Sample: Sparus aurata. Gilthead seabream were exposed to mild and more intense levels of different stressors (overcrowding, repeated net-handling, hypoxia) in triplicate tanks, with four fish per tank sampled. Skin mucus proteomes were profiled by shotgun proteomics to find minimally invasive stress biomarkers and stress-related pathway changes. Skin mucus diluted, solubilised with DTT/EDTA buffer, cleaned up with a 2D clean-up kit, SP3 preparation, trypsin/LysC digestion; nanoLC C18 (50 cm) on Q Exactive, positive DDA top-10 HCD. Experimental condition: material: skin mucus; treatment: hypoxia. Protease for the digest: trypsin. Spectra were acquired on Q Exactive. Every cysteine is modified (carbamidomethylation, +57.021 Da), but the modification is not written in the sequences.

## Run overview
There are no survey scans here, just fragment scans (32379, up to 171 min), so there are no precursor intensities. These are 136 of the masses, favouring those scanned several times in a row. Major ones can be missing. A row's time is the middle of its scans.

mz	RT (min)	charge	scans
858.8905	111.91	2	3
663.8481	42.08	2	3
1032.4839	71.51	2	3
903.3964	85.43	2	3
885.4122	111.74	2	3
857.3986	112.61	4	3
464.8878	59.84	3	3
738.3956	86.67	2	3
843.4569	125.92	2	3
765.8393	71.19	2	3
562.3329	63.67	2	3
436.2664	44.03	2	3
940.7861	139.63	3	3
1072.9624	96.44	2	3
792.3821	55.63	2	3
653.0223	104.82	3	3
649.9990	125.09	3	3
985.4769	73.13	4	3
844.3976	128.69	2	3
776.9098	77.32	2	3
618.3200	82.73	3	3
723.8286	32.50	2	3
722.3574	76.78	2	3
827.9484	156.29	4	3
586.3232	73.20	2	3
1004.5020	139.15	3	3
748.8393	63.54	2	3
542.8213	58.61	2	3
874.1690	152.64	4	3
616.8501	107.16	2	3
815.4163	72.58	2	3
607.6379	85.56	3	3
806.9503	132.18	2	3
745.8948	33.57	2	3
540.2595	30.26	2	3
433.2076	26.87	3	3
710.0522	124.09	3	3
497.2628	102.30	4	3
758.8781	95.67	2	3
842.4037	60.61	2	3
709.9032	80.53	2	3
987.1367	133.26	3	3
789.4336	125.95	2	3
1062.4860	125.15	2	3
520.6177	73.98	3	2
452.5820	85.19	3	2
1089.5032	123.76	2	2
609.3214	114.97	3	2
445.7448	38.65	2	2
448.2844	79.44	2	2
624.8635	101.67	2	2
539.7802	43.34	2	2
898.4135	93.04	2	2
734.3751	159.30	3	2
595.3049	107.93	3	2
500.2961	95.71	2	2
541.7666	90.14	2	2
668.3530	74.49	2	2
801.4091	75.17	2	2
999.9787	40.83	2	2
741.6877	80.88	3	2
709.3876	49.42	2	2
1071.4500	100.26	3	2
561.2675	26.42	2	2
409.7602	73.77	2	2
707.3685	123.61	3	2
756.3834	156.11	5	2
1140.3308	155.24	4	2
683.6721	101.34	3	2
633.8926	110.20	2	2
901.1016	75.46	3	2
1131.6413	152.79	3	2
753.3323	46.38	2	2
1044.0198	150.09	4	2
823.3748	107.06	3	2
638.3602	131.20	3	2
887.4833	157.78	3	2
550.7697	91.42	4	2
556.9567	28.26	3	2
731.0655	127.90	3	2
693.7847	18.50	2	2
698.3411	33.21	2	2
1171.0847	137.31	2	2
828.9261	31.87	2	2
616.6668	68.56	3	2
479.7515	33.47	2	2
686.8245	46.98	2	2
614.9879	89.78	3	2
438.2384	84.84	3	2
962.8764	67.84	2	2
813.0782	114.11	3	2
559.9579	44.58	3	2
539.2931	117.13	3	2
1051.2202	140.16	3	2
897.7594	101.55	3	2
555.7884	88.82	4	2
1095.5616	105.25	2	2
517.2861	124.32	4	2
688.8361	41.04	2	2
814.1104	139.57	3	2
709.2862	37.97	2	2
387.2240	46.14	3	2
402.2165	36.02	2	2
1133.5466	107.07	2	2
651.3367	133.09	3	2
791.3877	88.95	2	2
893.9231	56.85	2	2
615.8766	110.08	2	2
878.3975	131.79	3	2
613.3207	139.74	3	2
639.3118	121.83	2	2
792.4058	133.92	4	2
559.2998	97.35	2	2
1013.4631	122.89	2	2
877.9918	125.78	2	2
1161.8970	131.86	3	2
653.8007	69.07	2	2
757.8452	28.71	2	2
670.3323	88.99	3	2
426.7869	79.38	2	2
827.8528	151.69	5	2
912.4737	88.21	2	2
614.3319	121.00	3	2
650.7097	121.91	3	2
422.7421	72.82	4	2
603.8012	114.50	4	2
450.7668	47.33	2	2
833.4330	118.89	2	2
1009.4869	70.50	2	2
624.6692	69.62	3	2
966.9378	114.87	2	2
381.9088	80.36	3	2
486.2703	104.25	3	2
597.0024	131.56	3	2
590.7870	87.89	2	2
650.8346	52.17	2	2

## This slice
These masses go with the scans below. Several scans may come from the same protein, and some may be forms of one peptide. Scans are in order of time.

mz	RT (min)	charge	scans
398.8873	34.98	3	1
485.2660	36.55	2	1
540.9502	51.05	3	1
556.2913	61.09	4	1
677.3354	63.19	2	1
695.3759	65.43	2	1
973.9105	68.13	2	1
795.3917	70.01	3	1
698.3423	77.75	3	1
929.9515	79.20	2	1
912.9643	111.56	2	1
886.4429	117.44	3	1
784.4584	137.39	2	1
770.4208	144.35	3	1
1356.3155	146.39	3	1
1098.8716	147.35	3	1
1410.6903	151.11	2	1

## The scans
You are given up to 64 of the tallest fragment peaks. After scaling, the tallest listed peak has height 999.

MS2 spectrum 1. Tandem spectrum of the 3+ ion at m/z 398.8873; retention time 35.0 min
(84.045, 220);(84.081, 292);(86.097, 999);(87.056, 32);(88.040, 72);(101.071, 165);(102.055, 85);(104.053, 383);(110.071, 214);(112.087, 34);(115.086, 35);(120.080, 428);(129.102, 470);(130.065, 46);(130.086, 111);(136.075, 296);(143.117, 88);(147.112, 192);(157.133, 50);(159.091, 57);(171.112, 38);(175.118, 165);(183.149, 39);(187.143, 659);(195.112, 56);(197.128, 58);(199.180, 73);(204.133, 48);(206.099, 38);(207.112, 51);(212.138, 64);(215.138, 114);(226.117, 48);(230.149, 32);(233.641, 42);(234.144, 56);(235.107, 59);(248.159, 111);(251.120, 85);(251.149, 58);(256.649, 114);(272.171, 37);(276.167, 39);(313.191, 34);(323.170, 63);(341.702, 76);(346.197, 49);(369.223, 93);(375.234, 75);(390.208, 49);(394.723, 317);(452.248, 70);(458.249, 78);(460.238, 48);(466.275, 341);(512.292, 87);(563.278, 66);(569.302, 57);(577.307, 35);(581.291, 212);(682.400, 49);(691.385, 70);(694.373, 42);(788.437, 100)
Sequence: MFKPPQPPPR
Confidence: 99%
Other possibilities: none
Protein: Eukaryotic translation initiation factor 3 subunit H (EIF3H, A0A671X900)
Matched peaks: [(84.045, "imm Q-NH3"), (84.081, "imm K-NH3"), (101.071, "imm Q"), (104.053, "imm M"), (112.087, "imm R-NH3"), (120.080, "imm F"), (175.118, "y1"), (233.641, "y4++"), (251.120, "a2"), (272.171, "y2"), (323.170, "internal PPQ"), (346.197, "y6++"), (369.223, "y3"), (394.723, "y7++"), (466.275, "y4"), (577.307, "y5-NH3"), (691.385, "y6"), (788.437, "y7")]

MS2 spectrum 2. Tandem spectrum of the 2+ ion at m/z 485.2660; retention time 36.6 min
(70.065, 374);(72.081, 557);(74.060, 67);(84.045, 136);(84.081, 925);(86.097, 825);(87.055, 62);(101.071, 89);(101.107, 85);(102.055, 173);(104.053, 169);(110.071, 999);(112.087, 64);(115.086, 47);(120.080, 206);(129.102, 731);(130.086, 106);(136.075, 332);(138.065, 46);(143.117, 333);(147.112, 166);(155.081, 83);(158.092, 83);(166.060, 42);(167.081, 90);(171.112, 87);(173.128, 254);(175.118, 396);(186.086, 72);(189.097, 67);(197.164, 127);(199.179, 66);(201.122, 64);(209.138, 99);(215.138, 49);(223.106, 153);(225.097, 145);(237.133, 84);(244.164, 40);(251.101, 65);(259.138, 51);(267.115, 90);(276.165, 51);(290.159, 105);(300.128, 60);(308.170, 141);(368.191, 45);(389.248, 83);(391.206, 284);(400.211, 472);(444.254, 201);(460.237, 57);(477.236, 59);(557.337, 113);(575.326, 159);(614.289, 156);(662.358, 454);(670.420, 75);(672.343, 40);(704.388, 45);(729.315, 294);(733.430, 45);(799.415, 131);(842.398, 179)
Sequence: AVHSWLTR
Confidence: 99%
Other possibilities: none
Protein: Proteasome subunit beta type-4 (N3, A0A024CHG3)
Matched peaks: [(72.081, "imm V"), (74.060, "imm T"), (86.097, "imm L/I"), (110.071, "imm H"), (112.087, "imm R-NH3"), (143.117, "a2"), (158.092, "y1-NH3"), (171.112, "b2"), (175.118, "y1"), (189.097, "b4-H2O++"), (209.138, "internal VH-CO"), (215.138, "internal LT"), (225.097, "internal HS"), (237.133, "internal VH"), (259.138, "y2-NH3"), (276.165, "y2"), (290.159, "b3-H2O"), (308.170, "b3"), (389.248, "y3"), (391.206, "y6-H2O++"), (400.211, "y6++"), (575.326, "y4"), (662.358, "y5"), (799.415, "y6")]

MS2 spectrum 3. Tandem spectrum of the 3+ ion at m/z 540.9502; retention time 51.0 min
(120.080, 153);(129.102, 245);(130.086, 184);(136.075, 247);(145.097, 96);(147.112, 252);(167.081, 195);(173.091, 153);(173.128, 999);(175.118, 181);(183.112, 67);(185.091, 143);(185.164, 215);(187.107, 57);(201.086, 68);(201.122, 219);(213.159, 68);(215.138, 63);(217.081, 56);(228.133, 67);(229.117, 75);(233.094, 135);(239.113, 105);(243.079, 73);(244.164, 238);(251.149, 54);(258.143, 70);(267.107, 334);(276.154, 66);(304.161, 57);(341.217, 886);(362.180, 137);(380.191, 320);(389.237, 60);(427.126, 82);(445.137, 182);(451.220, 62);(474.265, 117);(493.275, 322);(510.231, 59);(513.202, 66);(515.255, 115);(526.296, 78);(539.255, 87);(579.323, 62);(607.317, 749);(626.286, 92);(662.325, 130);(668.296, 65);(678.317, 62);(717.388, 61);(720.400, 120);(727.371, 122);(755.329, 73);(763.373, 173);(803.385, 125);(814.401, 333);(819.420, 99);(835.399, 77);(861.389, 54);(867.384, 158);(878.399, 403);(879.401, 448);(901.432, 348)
Sequence: HELLNLSSSNHLEK
Confidence: 99%
Other possibilities: none
Protein: Eukaryotic translation initiation factor 3 subunit H (EIF3H, A0A671X900)
Matched peaks: [(129.102, "y1-H2O"), (130.086, "y1-NH3"), (147.112, "y1"), (239.113, "a2"), (258.143, "y2-H2O"), (267.107, "b2"), (276.154, "y2"), (304.161, "b5++"), (341.217, "internal LLN"), (362.180, "b3-H2O"), (380.191, "b3"), (389.237, "y3"), (451.220, "y8++"), (493.275, "b4"), (526.296, "y4"), (579.323, "a5"), (607.317, "b5"), (720.400, "b6"), (727.371, "y6"), (814.401, "y7"), (901.432, "y8")]

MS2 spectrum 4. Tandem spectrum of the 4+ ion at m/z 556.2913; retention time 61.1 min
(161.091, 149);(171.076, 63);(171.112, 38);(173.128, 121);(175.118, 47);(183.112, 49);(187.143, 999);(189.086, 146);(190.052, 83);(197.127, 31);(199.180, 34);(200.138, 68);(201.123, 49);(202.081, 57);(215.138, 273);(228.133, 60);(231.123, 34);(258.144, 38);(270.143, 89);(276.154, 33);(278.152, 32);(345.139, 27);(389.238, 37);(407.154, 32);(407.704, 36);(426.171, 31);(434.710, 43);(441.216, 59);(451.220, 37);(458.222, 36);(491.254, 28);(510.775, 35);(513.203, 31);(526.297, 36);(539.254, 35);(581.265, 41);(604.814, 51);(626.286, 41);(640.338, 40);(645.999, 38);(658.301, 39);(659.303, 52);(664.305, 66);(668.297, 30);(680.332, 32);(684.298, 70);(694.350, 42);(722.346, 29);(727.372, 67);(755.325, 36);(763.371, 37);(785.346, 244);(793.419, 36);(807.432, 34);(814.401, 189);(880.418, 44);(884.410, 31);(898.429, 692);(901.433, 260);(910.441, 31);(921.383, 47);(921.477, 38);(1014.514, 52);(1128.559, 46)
Compared with scan 3, this peptide measures about 601.31 Da heavier. Recurring here: that scan's y2, y3, y4, y6, y7, y8 and y8++. Shifted by that mass, divided by the ion's charge: scan 3's b5++ to 604.814 (b11++ here).
Sequence: STVADKHELLNLSSSNHLEK
Confidence: 99%
Other possibilities: none
Protein: Eukaryotic translation initiation factor 3 subunit H (EIF3H, A0A671X900)
Matched peaks: [(161.091, "a2"), (171.076, "b2-H2O"), (189.086, "b2"), (258.144, "y2-H2O"), (270.143, "b3-H2O"), (276.154, "y2"), (389.238, "y3"), (407.704, "y7++"), (426.171, "internal SSNH"), (434.710, "b8++"), (451.220, "y8++"), (491.254, "b9++"), (526.297, "y4"), (604.814, "b11++"), (640.338, "y5"), (722.346, "b7-NH3"), (727.372, "y6"), (814.401, "y7"), (884.410, "y8-NH3"), (901.433, "y8"), (1014.514, "y9"), (1128.559, "y10")]

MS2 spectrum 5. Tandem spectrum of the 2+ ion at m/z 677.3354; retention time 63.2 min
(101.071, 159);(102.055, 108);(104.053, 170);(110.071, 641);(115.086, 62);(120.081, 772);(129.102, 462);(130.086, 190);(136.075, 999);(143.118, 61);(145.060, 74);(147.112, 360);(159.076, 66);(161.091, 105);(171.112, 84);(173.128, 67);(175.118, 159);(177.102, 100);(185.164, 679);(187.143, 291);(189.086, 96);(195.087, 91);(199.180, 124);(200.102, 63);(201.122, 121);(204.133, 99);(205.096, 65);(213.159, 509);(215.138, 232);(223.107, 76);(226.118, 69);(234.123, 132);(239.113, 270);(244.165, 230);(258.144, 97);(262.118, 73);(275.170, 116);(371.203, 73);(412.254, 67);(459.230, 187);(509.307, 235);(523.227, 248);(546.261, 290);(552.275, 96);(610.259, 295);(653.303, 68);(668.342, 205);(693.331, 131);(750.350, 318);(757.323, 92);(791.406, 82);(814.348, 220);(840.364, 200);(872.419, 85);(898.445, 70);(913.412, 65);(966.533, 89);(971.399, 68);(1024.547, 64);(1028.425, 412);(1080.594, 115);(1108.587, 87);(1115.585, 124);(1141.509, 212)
Sequence: VLLGMCQNYQK
Confidence: 99%
Other possibilities: none
Protein: Synaptojanin-1 (SYNJ1, A0A671WJ32)
Matched peaks: [(101.071, "imm Q"), (104.053, "imm M"), (129.102, "y1-H2O"), (130.086, "y1-NH3"), (136.075, "imm Y"), (147.112, "y1"), (185.164, "a2"), (213.159, "b2"), (258.144, "y2-NH3"), (275.170, "y2"), (552.275, "y4"), (840.364, "y6"), (971.399, "y7"), (1028.425, "y8"), (1141.509, "y9")]

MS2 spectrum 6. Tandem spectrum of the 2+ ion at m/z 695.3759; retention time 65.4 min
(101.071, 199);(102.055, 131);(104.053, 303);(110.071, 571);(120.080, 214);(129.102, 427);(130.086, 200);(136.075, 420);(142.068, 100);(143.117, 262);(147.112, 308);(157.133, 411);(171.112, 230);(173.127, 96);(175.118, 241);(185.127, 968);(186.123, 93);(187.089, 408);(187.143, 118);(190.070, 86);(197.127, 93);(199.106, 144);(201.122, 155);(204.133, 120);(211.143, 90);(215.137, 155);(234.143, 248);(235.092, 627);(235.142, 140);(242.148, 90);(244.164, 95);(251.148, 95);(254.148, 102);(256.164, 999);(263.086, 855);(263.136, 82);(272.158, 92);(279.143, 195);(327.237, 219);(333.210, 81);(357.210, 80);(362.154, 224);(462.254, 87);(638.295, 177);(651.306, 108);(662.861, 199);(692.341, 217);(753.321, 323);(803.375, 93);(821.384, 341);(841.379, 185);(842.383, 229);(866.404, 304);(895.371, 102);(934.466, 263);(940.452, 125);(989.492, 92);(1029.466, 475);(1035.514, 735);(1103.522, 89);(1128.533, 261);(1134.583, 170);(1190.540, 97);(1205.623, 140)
Sequence: LAAVTLETEEVSK
Confidence: 99%
Other possibilities: none
Protein: Rho GTPase activating protein 4 (ARHGAP4, A0A671UBH8)
Matched peaks: [(102.055, "imm E"), (129.102, "y1-H2O"), (130.086, "y1-NH3"), (147.112, "y1"), (157.133, "a2"), (185.127, "b2"), (234.143, "y2"), (242.148, "internal AAV"), (254.148, "internal AVT-H2O"), (256.164, "b3"), (272.158, "internal AVT"), (333.210, "y3"), (462.254, "y4"), (692.341, "y6"), (803.375, "y7-H2O"), (821.384, "y7"), (934.466, "y8"), (1035.514, "y9"), (1134.583, "y10"), (1205.623, "y11")]
Likely interfering peptide: MMVYLDSSTESK (2+), giving b2 263.086, b3 362.154, y6 638.295, b6 753.321, y8 866.404, y9 1029.466, y10 1128.533

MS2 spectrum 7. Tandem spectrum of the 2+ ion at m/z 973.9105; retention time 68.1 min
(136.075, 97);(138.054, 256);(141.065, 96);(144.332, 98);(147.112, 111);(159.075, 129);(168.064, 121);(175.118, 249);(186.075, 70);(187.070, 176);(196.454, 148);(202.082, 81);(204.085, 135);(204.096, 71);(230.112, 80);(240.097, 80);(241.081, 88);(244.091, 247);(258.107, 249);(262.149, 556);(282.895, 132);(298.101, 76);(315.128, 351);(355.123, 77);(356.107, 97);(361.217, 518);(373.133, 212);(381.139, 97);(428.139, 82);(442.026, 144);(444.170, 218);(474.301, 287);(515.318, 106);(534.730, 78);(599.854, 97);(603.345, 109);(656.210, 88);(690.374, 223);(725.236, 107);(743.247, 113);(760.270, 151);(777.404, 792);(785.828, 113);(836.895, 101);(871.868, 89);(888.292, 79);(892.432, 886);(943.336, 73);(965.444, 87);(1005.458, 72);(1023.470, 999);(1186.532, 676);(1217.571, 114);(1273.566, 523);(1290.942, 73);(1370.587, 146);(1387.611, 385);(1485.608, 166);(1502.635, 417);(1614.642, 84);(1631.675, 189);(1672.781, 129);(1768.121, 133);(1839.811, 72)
Sequence: ADQEDNSYMDSSEIVSR as its M+1 isotope
Confidence: 90%
Other possibilities: none
Protein: Complement C3-like (LOC115582857, A0A671YR33)
Matched peaks: [(136.075, "imm Y"), (159.075, "a2"), (175.118, "y1"), (187.070, "b2"), (202.082, "internal NS"), (230.112, "internal QE-CO"), (240.097, "internal QE-H2O"), (244.091, "internal DQ"), (258.107, "internal QE"), (262.149, "y2"), (298.101, "b3-NH3"), (315.128, "b3"), (355.123, "internal DQE-H2O"), (361.217, "y3"), (373.133, "internal DQE"), (444.170, "b4"), (474.301, "y4"), (603.345, "y5"), (656.210, "b6-NH3"), (690.374, "y6"), (743.247, "b7-NH3"), (760.270, "b7"), (777.404, "y7"), (892.432, "y8"), (1005.458, "y9-H2O"), (1023.470, "y9"), (1186.532, "y10"), (1273.566, "y11"), (1370.587, "y12-NH3"), (1387.611, "y12"), (1485.608, "y13-NH3"), (1502.635, "y13"), (1614.642, "y14-NH3"), (1631.675, "y14")]

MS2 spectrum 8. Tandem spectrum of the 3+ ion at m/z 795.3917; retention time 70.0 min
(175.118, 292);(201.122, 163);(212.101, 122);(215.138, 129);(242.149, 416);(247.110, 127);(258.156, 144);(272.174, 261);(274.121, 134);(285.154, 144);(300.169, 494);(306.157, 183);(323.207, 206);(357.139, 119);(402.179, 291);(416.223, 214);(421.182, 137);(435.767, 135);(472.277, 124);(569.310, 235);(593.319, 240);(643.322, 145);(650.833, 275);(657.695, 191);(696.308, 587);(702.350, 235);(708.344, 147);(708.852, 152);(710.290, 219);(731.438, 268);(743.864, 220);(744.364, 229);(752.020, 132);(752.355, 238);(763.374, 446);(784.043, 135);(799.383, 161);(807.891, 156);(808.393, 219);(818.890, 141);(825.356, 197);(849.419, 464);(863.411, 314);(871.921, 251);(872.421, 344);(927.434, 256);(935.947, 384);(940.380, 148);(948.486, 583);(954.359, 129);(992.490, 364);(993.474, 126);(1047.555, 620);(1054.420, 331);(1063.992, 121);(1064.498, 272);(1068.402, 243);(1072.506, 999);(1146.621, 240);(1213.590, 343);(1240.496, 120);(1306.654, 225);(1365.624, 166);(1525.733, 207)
Sequence: LWVASSSQPGSAPVHQTEYSPR
Confidence: 90%
Other possibilities: none
Protein: Si:dkeyp-104h9.5 (KIAA2013, A0A671WVG8)
Matched peaks: [(175.118, "y1"), (272.174, "y2"), (300.169, "b2"), (744.364, "b15-NH3++"), (752.355, "y6"), (763.374, "y14++"), (808.393, "b16-NH3++"), (818.890, "y15-NH3++"), (993.474, "y19++"), (1213.590, "y10"), (1525.733, "y14")]

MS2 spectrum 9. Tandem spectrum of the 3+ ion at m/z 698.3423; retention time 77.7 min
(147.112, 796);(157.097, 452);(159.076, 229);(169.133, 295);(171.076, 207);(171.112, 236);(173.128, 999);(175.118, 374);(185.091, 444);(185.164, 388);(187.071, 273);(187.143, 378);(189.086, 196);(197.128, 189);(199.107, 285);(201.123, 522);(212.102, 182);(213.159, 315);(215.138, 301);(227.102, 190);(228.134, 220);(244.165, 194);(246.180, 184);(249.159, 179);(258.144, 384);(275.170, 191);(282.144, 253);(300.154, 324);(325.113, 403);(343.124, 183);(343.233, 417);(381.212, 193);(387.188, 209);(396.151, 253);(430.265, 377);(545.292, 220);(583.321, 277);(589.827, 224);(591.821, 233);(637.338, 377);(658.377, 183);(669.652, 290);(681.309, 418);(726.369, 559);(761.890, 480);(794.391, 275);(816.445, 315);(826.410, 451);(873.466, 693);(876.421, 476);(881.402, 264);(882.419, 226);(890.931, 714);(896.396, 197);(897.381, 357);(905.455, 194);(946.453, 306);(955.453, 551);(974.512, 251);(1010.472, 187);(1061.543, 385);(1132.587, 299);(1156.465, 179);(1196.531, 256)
Sequence: ESGSAPTTVMASTGGTLDSPVK
Confidence: 99%
Other possibilities: none
Protein: Eukaryotic translation initiation factor 3 subunit H (EIF3H, A0A671X900)
Matched peaks: [(147.112, "y1"), (189.086, "a2"), (246.180, "y2"), (282.144, "internal PTT-H2O"), (300.154, "internal PTT"), (343.124, "b4-H2O"), (343.233, "y3"), (387.188, "internal GTLD"), (430.265, "y4"), (545.292, "y5"), (658.377, "y6"), (816.445, "y8"), (873.466, "y9"), (974.512, "y10"), (1061.543, "y11"), (1132.587, "y12")]

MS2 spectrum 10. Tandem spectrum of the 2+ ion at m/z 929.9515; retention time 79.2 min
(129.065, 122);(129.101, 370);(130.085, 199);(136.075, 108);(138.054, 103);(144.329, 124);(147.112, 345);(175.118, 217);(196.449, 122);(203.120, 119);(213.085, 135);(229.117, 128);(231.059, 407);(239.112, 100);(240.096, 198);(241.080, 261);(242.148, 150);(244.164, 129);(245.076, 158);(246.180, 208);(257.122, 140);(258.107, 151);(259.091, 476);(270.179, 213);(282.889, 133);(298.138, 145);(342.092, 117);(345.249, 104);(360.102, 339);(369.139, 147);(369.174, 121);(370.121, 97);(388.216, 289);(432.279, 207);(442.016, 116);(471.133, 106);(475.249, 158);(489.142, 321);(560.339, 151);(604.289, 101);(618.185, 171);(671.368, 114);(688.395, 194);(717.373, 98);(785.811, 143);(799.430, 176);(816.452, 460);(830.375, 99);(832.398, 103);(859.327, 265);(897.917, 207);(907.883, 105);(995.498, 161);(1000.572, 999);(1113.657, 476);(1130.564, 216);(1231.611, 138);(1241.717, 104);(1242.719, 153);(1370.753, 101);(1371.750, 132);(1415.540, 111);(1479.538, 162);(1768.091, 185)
Sequence: DDEEEQLALQQQSVVK
Confidence: 99%
Other possibilities: none
Protein: Phosducin-like protein 3 (PDCL3, A0A671W6V5)
Matched peaks: [(129.101, "y1-H2O"), (130.085, "y1-NH3"), (147.112, "y1"), (231.059, "b2"), (240.096, "internal EQ-H2O"), (241.080, "internal EE-H2O"), (242.148, "internal QL"), (245.076, "internal DE"), (246.180, "y2"), (257.122, "internal QQ"), (258.107, "internal EQ"), (259.091, "internal EE"), (342.092, "b3-H2O"), (345.249, "y3"), (360.102, "b3"), (432.279, "y4"), (471.133, "b4-H2O"), (489.142, "b4"), (560.339, "y5"), (618.185, "b5"), (671.368, "y6-NH3"), (688.395, "y6"), (799.430, "y7-NH3"), (816.452, "y7"), (859.327, "b7"), (1000.572, "y9"), (1113.657, "y10"), (1241.717, "y11"), (1242.719, "y11 M+1"), (1370.753, "y12"), (1371.750, "y12 M+1")]

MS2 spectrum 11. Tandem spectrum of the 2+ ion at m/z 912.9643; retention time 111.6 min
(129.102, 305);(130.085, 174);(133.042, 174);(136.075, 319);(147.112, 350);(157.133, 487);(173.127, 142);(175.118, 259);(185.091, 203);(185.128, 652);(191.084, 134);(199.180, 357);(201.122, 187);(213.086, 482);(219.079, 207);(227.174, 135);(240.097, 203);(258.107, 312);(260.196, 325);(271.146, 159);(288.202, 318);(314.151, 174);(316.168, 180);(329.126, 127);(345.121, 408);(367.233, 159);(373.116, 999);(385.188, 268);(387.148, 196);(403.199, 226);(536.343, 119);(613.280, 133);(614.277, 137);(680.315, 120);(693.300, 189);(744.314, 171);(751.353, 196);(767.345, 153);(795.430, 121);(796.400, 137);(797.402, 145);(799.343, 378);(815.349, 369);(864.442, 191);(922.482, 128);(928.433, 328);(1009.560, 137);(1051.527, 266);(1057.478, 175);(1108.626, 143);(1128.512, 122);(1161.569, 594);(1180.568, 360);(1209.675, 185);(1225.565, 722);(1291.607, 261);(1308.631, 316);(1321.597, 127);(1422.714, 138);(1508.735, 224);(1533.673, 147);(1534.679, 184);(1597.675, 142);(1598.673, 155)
Sequence: ALMSLQEEQEEYILK as its M+1 isotope
Confidence: 99%
Other possibilities: none
Protein: DEF6 guanine nucleotide exchange factor a (DEF6, A0A671YMX4)
Matched peaks: [(129.102, "y1-H2O"), (130.085, "y1-NH3"), (136.075, "imm Y"), (147.112, "y1"), (157.133, "a2"), (185.128, "b2"), (260.196, "y2"), (316.168, "b3"), (385.188, "b4-H2O"), (387.148, "internal QEE"), (403.199, "b4"), (536.343, "y4"), (922.482, "y7"), (1051.527, "y8"), (1180.568, "y9"), (1291.607, "y10-NH3"), (1308.631, "y10"), (1508.735, "y12")]

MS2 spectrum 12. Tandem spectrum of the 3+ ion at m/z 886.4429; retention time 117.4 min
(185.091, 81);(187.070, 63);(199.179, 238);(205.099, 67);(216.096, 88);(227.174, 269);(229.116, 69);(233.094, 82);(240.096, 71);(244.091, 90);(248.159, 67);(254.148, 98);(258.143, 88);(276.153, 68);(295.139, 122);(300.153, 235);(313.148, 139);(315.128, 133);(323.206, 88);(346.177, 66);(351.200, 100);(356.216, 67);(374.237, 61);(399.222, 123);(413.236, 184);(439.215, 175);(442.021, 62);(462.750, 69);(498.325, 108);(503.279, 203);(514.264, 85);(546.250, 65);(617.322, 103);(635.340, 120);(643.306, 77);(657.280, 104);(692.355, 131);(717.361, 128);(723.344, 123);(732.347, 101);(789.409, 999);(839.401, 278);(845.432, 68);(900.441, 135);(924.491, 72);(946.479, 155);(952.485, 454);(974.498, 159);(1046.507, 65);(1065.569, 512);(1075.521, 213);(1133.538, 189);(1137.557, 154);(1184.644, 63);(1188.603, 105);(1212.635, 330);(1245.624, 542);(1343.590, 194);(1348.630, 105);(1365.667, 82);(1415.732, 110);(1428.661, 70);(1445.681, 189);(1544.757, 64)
Sequence: TMILQHDIIFPSQSEQPGPVYEK
Confidence: 90%
Other possibilities: none
Protein: Rho GTPase activating protein 4 (ARHGAP4, A0A671UBH8)
Matched peaks: [(185.091, "internal PS"), (199.179, "internal IL-CO"), (205.099, "a2"), (216.096, "internal SQ"), (227.174, "internal IL"), (229.116, "internal DI"), (233.094, "b2"), (254.148, "internal GPV"), (258.143, "y2-H2O"), (276.153, "y2"), (295.139, "internal PSQ-H2O"), (313.148, "internal PSQ"), (346.177, "b3"), (351.200, "internal PGPV"), (439.215, "y3"), (514.264, "internal PGPVY"), (617.322, "y5-H2O"), (635.340, "y5"), (643.306, "internal PGPVYE"), (657.280, "internal PSQSEQ"), (692.355, "y6"), (723.344, "y13++"), (789.409, "y7"), (839.401, "b7"), (900.441, "y8-NH3"), (924.491, "a8"), (952.485, "b8"), (1046.507, "y9"), (1065.569, "b9"), (1133.538, "y10"), (1184.644, "a10"), (1212.635, "b10"), (1348.630, "y12"), (1428.661, "y13-NH3"), (1445.681, "y13")]

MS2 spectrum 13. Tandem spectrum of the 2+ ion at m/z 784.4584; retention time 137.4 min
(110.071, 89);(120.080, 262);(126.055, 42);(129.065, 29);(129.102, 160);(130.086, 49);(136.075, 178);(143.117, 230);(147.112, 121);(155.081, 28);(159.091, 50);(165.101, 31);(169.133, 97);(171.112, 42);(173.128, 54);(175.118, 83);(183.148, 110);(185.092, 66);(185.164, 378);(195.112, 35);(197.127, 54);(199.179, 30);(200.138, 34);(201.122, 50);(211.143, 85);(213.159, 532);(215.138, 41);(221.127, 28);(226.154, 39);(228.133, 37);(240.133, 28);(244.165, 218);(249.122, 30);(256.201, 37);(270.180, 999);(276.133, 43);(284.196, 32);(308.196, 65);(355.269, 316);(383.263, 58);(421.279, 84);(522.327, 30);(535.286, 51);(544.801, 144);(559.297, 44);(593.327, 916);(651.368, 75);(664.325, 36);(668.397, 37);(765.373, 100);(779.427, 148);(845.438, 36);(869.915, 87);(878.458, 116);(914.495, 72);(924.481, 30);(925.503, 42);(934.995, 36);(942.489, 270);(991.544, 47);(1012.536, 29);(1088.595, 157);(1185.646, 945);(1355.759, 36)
Sequence: VLGIPPILTEQYPK
Confidence: 99%
Other possibilities: none
Protein: Isochorismatase domain containing 2 (ISOC2, A0A671WEM9)
Matched peaks: [(129.102, "y1-H2O"), (130.086, "y1-NH3"), (136.075, "imm Y"), (143.117, "internal LG-CO"), (147.112, "y1"), (171.112, "internal LG"), (183.148, "internal IP-CO"), (185.164, "a2"), (195.112, "internal PP"), (197.127, "internal LT-H2O"), (211.143, "internal IP"), (213.159, "b2"), (215.138, "internal LT"), (226.154, "y2-H2O"), (244.165, "y2"), (270.180, "b3"), (284.196, "internal LGI"), (308.196, "internal IPP"), (355.269, "a4"), (383.263, "b4"), (421.279, "internal IPPI"), (522.327, "internal PPILT"), (535.286, "y4"), (544.801, "y9++"), (593.327, "y10++"), (651.368, "internal PPILTE"), (664.325, "y5"), (765.373, "y6"), (878.458, "y7"), (991.544, "y8"), (1088.595, "y9"), (1185.646, "y10"), (1355.759, "y12")]

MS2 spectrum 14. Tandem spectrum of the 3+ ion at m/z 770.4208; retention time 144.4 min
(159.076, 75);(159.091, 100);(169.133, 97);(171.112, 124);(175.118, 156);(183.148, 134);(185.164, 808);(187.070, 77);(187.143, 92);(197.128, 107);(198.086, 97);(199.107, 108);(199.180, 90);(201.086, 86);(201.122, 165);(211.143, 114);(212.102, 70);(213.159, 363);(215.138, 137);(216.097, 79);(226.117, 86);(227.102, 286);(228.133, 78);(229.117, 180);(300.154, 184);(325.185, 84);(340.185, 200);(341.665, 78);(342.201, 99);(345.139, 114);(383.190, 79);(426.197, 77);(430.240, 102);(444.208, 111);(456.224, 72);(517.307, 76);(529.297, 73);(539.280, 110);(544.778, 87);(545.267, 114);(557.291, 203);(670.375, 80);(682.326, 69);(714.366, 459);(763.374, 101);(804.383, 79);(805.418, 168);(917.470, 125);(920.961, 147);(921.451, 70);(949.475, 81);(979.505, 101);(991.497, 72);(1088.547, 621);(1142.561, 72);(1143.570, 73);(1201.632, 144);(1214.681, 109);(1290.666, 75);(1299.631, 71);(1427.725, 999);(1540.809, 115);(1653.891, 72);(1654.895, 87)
Sequence: LVGSAEVLLPELPWPREFEK
Confidence: 90%
Other possibilities: none
Protein: Dipeptidyl peptidase 3 (DPP3, A0A671VIP8)
Matched peaks: [(159.076, "internal SA"), (159.091, "imm W"), (183.148, "internal LP-CO"), (185.164, "a2"), (198.086, "internal GSA-H2O"), (199.107, "internal PE-CO"), (201.086, "internal AE"), (201.122, "internal EV-CO"), (211.143, "internal LP"), (213.159, "b2"), (216.097, "internal GSA"), (227.102, "internal PE"), (229.117, "internal EV"), (300.154, "internal AEV"), (340.185, "internal LPE"), (342.201, "internal EVL"), (345.139, "internal GSAE"), (529.297, "a6"), (539.280, "b6-H2O"), (544.778, "y8++"), (557.291, "b6"), (714.366, "y11++"), (805.418, "y6"), (991.497, "y7"), (1088.547, "y8"), (1201.632, "y9"), (1427.725, "y11"), (1540.809, "y12"), (1653.891, "y13"), (1654.895, "y13 M+1")]

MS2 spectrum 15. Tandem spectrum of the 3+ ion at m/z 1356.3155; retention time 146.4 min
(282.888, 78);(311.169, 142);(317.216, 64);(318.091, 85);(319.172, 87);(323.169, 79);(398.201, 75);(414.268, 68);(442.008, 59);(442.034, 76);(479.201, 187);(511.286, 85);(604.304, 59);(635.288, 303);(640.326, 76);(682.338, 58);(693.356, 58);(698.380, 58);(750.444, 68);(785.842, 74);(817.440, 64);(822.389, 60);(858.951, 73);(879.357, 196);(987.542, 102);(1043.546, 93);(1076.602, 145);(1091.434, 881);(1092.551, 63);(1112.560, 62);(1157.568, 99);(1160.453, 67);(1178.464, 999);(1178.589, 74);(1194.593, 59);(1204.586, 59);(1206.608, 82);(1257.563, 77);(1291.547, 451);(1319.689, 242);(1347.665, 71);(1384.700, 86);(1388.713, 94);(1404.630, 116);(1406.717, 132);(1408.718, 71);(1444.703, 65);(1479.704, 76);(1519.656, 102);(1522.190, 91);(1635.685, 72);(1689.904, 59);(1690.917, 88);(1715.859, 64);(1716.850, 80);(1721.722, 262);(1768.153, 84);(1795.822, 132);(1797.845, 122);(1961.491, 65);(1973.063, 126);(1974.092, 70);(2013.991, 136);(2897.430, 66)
Sequence: YLPVGSVTFQNISPNVLEESAVSDDILSPDEDGVCSGR as its M+1 isotope
Confidence: 90%
Other possibilities: none
Protein: Dedicator of cytokinesis 8 (DOCK8, A0A671TUV6)
Matched peaks: [(311.169, "internal PNV"), (318.091, "internal SDD"), (319.172, "y3"), (398.201, "internal SPNV"), (479.201, "y4"), (635.288, "y6"), (682.338, "internal PNVLEE"), (698.380, "b7-H2O"), (817.440, "b8"), (879.357, "y8"), (1091.434, "y10"), (1160.453, "y11-H2O"), (1178.464, "y11"), (1206.608, "b11"), (1291.547, "y12"), (1319.689, "b12"), (1388.713, "b13-H2O"), (1404.630, "y13"), (1406.717, "b13"), (1519.656, "y14"), (1721.722, "y16")]

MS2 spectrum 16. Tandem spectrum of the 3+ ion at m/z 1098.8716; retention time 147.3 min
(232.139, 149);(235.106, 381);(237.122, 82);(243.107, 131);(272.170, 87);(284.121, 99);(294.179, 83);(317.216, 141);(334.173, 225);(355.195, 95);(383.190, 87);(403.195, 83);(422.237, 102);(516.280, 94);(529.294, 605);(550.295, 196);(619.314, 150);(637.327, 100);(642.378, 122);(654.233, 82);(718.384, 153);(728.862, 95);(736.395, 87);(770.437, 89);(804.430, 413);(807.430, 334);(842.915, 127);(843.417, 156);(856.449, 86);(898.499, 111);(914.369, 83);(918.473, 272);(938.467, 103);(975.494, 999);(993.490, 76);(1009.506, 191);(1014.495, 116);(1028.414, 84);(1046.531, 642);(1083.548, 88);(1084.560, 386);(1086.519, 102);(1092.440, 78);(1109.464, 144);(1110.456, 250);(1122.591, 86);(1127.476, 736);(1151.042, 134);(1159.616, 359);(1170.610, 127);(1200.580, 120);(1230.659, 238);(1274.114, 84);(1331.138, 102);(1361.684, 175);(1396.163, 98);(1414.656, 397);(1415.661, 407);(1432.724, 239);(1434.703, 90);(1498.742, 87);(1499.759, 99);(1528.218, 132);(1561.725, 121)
Sequence: TGGPEDDLENVPPINQSVAMAIAGNPFNTLGR
Confidence: 90%
Other possibilities: none
Protein: Dedicator of cytokinesis 8 (DOCK8, A0A671TUV6)
Matched peaks: [(232.139, "y2"), (243.107, "internal NQ"), (284.121, "internal GPE"), (294.179, "internal VPP"), (422.237, "internal PPIN"), (550.295, "internal PPINQ"), (637.327, "internal PPINQS"), (654.233, "b7-H2O"), (804.430, "y7"), (914.369, "b9"), (918.473, "y8"), (975.494, "y9"), (1028.414, "b10"), (1046.531, "y10"), (1084.560, "y21++"), (1109.464, "b11-H2O"), (1110.456, "b11-NH3"), (1127.476, "b11"), (1159.616, "y11"), (1230.659, "y12"), (1361.684, "y13"), (1432.724, "y14")]

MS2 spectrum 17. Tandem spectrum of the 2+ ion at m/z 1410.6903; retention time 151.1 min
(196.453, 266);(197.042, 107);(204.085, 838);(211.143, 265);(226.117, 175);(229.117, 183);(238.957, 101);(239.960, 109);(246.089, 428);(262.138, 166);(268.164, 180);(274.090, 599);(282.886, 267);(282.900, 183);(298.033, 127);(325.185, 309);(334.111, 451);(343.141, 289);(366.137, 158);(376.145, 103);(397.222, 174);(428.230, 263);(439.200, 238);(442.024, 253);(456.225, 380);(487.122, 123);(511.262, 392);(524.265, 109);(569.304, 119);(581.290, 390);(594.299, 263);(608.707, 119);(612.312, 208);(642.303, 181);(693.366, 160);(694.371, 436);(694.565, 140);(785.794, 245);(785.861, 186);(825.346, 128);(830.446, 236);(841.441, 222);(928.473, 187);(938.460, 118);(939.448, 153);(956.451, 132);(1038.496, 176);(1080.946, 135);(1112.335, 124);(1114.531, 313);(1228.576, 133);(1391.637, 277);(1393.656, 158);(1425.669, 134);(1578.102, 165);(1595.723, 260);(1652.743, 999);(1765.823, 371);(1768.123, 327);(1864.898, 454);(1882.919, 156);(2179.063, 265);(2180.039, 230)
Sequence: MNPLWNTVVIGGFYNGESFLGYVDK
Confidence: 99%
Other possibilities: none
Protein: Proteasome subunit beta type-4 (N3, A0A024CHG3)
Matched peaks: [(211.143, "internal PL"), (246.089, "b2"), (262.138, "y2"), (325.185, "internal NPL"), (343.141, "b3"), (397.222, "internal PLW"), (428.230, "a4"), (439.200, "b4-NH3"), (456.225, "b4"), (511.262, "internal NPLW"), (524.265, "y4"), (581.290, "y5"), (612.312, "internal PLWNT"), (642.303, "b5"), (694.371, "y6"), (841.441, "y7"), (928.473, "y8"), (938.460, "b8-H2O"), (956.451, "b8"), (1038.496, "b9-NH3"), (1114.531, "y10"), (1228.576, "y11"), (1391.637, "y12"), (1595.723, "y14"), (1652.743, "y15"), (1765.823, "y16"), (1864.898, "y17"), (2179.063, "y20")]

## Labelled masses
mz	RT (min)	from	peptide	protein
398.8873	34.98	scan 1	MFKPPQPPPR	EIF3H
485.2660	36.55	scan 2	AVHSWLTR	Proteasome subunit beta type-4 (A0A024CHG3)
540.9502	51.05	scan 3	HELLNLSSSNHLEK	EIF3H
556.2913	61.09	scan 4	STVADKHELLNLSSSNHLEK	EIF3H
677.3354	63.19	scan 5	VLLGMCQNYQK	SYNJ1
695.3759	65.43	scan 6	LAAVTLETEEVSK	ARHGAP4
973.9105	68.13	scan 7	ADQEDNSYMDSSEIVSR as its M+1 isotope	Complement C3-like (A0A671YR33)
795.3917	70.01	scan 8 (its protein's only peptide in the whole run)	LWVASSSQPGSAPVHQTEYSPR	Si:dkeyp-104h9.5 (A0A671WVG8) (rests on one peptide)
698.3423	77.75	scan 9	ESGSAPTTVMASTGGTLDSPVK	EIF3H
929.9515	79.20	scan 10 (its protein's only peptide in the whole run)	DDEEEQLALQQQSVVK	PDCL3 (rests on one peptide)
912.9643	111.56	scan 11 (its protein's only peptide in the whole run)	ALMSLQEEQEEYILK as its M+1 isotope	DEF6 (rests on one peptide)
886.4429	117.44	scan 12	TMILQHDIIFPSQSEQPGPVYEK	ARHGAP4
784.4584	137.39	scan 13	VLGIPPILTEQYPK	ISOC2
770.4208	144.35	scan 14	LVGSAEVLLPELPWPREFEK	DPP3
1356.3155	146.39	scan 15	YLPVGSVTFQNISPNVLEESAVSDDILSPDEDGVCSGR as its M+1 isotope	DOCK8
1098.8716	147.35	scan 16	TGGPEDDLENVPPINQSVAMAIAGNPFNTLGR	DOCK8
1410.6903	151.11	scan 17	MNPLWNTVVIGGFYNGESFLGYVDK	Proteasome subunit beta type-4 (A0A024CHG3)

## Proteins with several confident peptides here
- Scans 1, 3, 4 and 9: 4 peptides of Eukaryotic translation initiation factor 3 subunit H (EIF3H, A0A671X900). These scans cover residues 6-27, 212-231 and 294-303 of its 341 residues.
- Scans 2 and 17: 2 peptides of Proteasome subunit beta type-4 (N3, A0A024CHG3). These scans cover residues 124-131 and 140-164 of its 252 residues.
- Scans 6 and 12: 2 peptides of Rho GTPase activating protein 4 (ARHGAP4, A0A671UBH8). These scans cover residues 356-368 and 667-689 of its 939 residues.
- Scans 15 and 16: 2 peptides of Dedicator of cytokinesis 8 (DOCK8, A0A671TUV6). These scans cover residues 1197-1228 and 1644-1681 of its 2040 residues.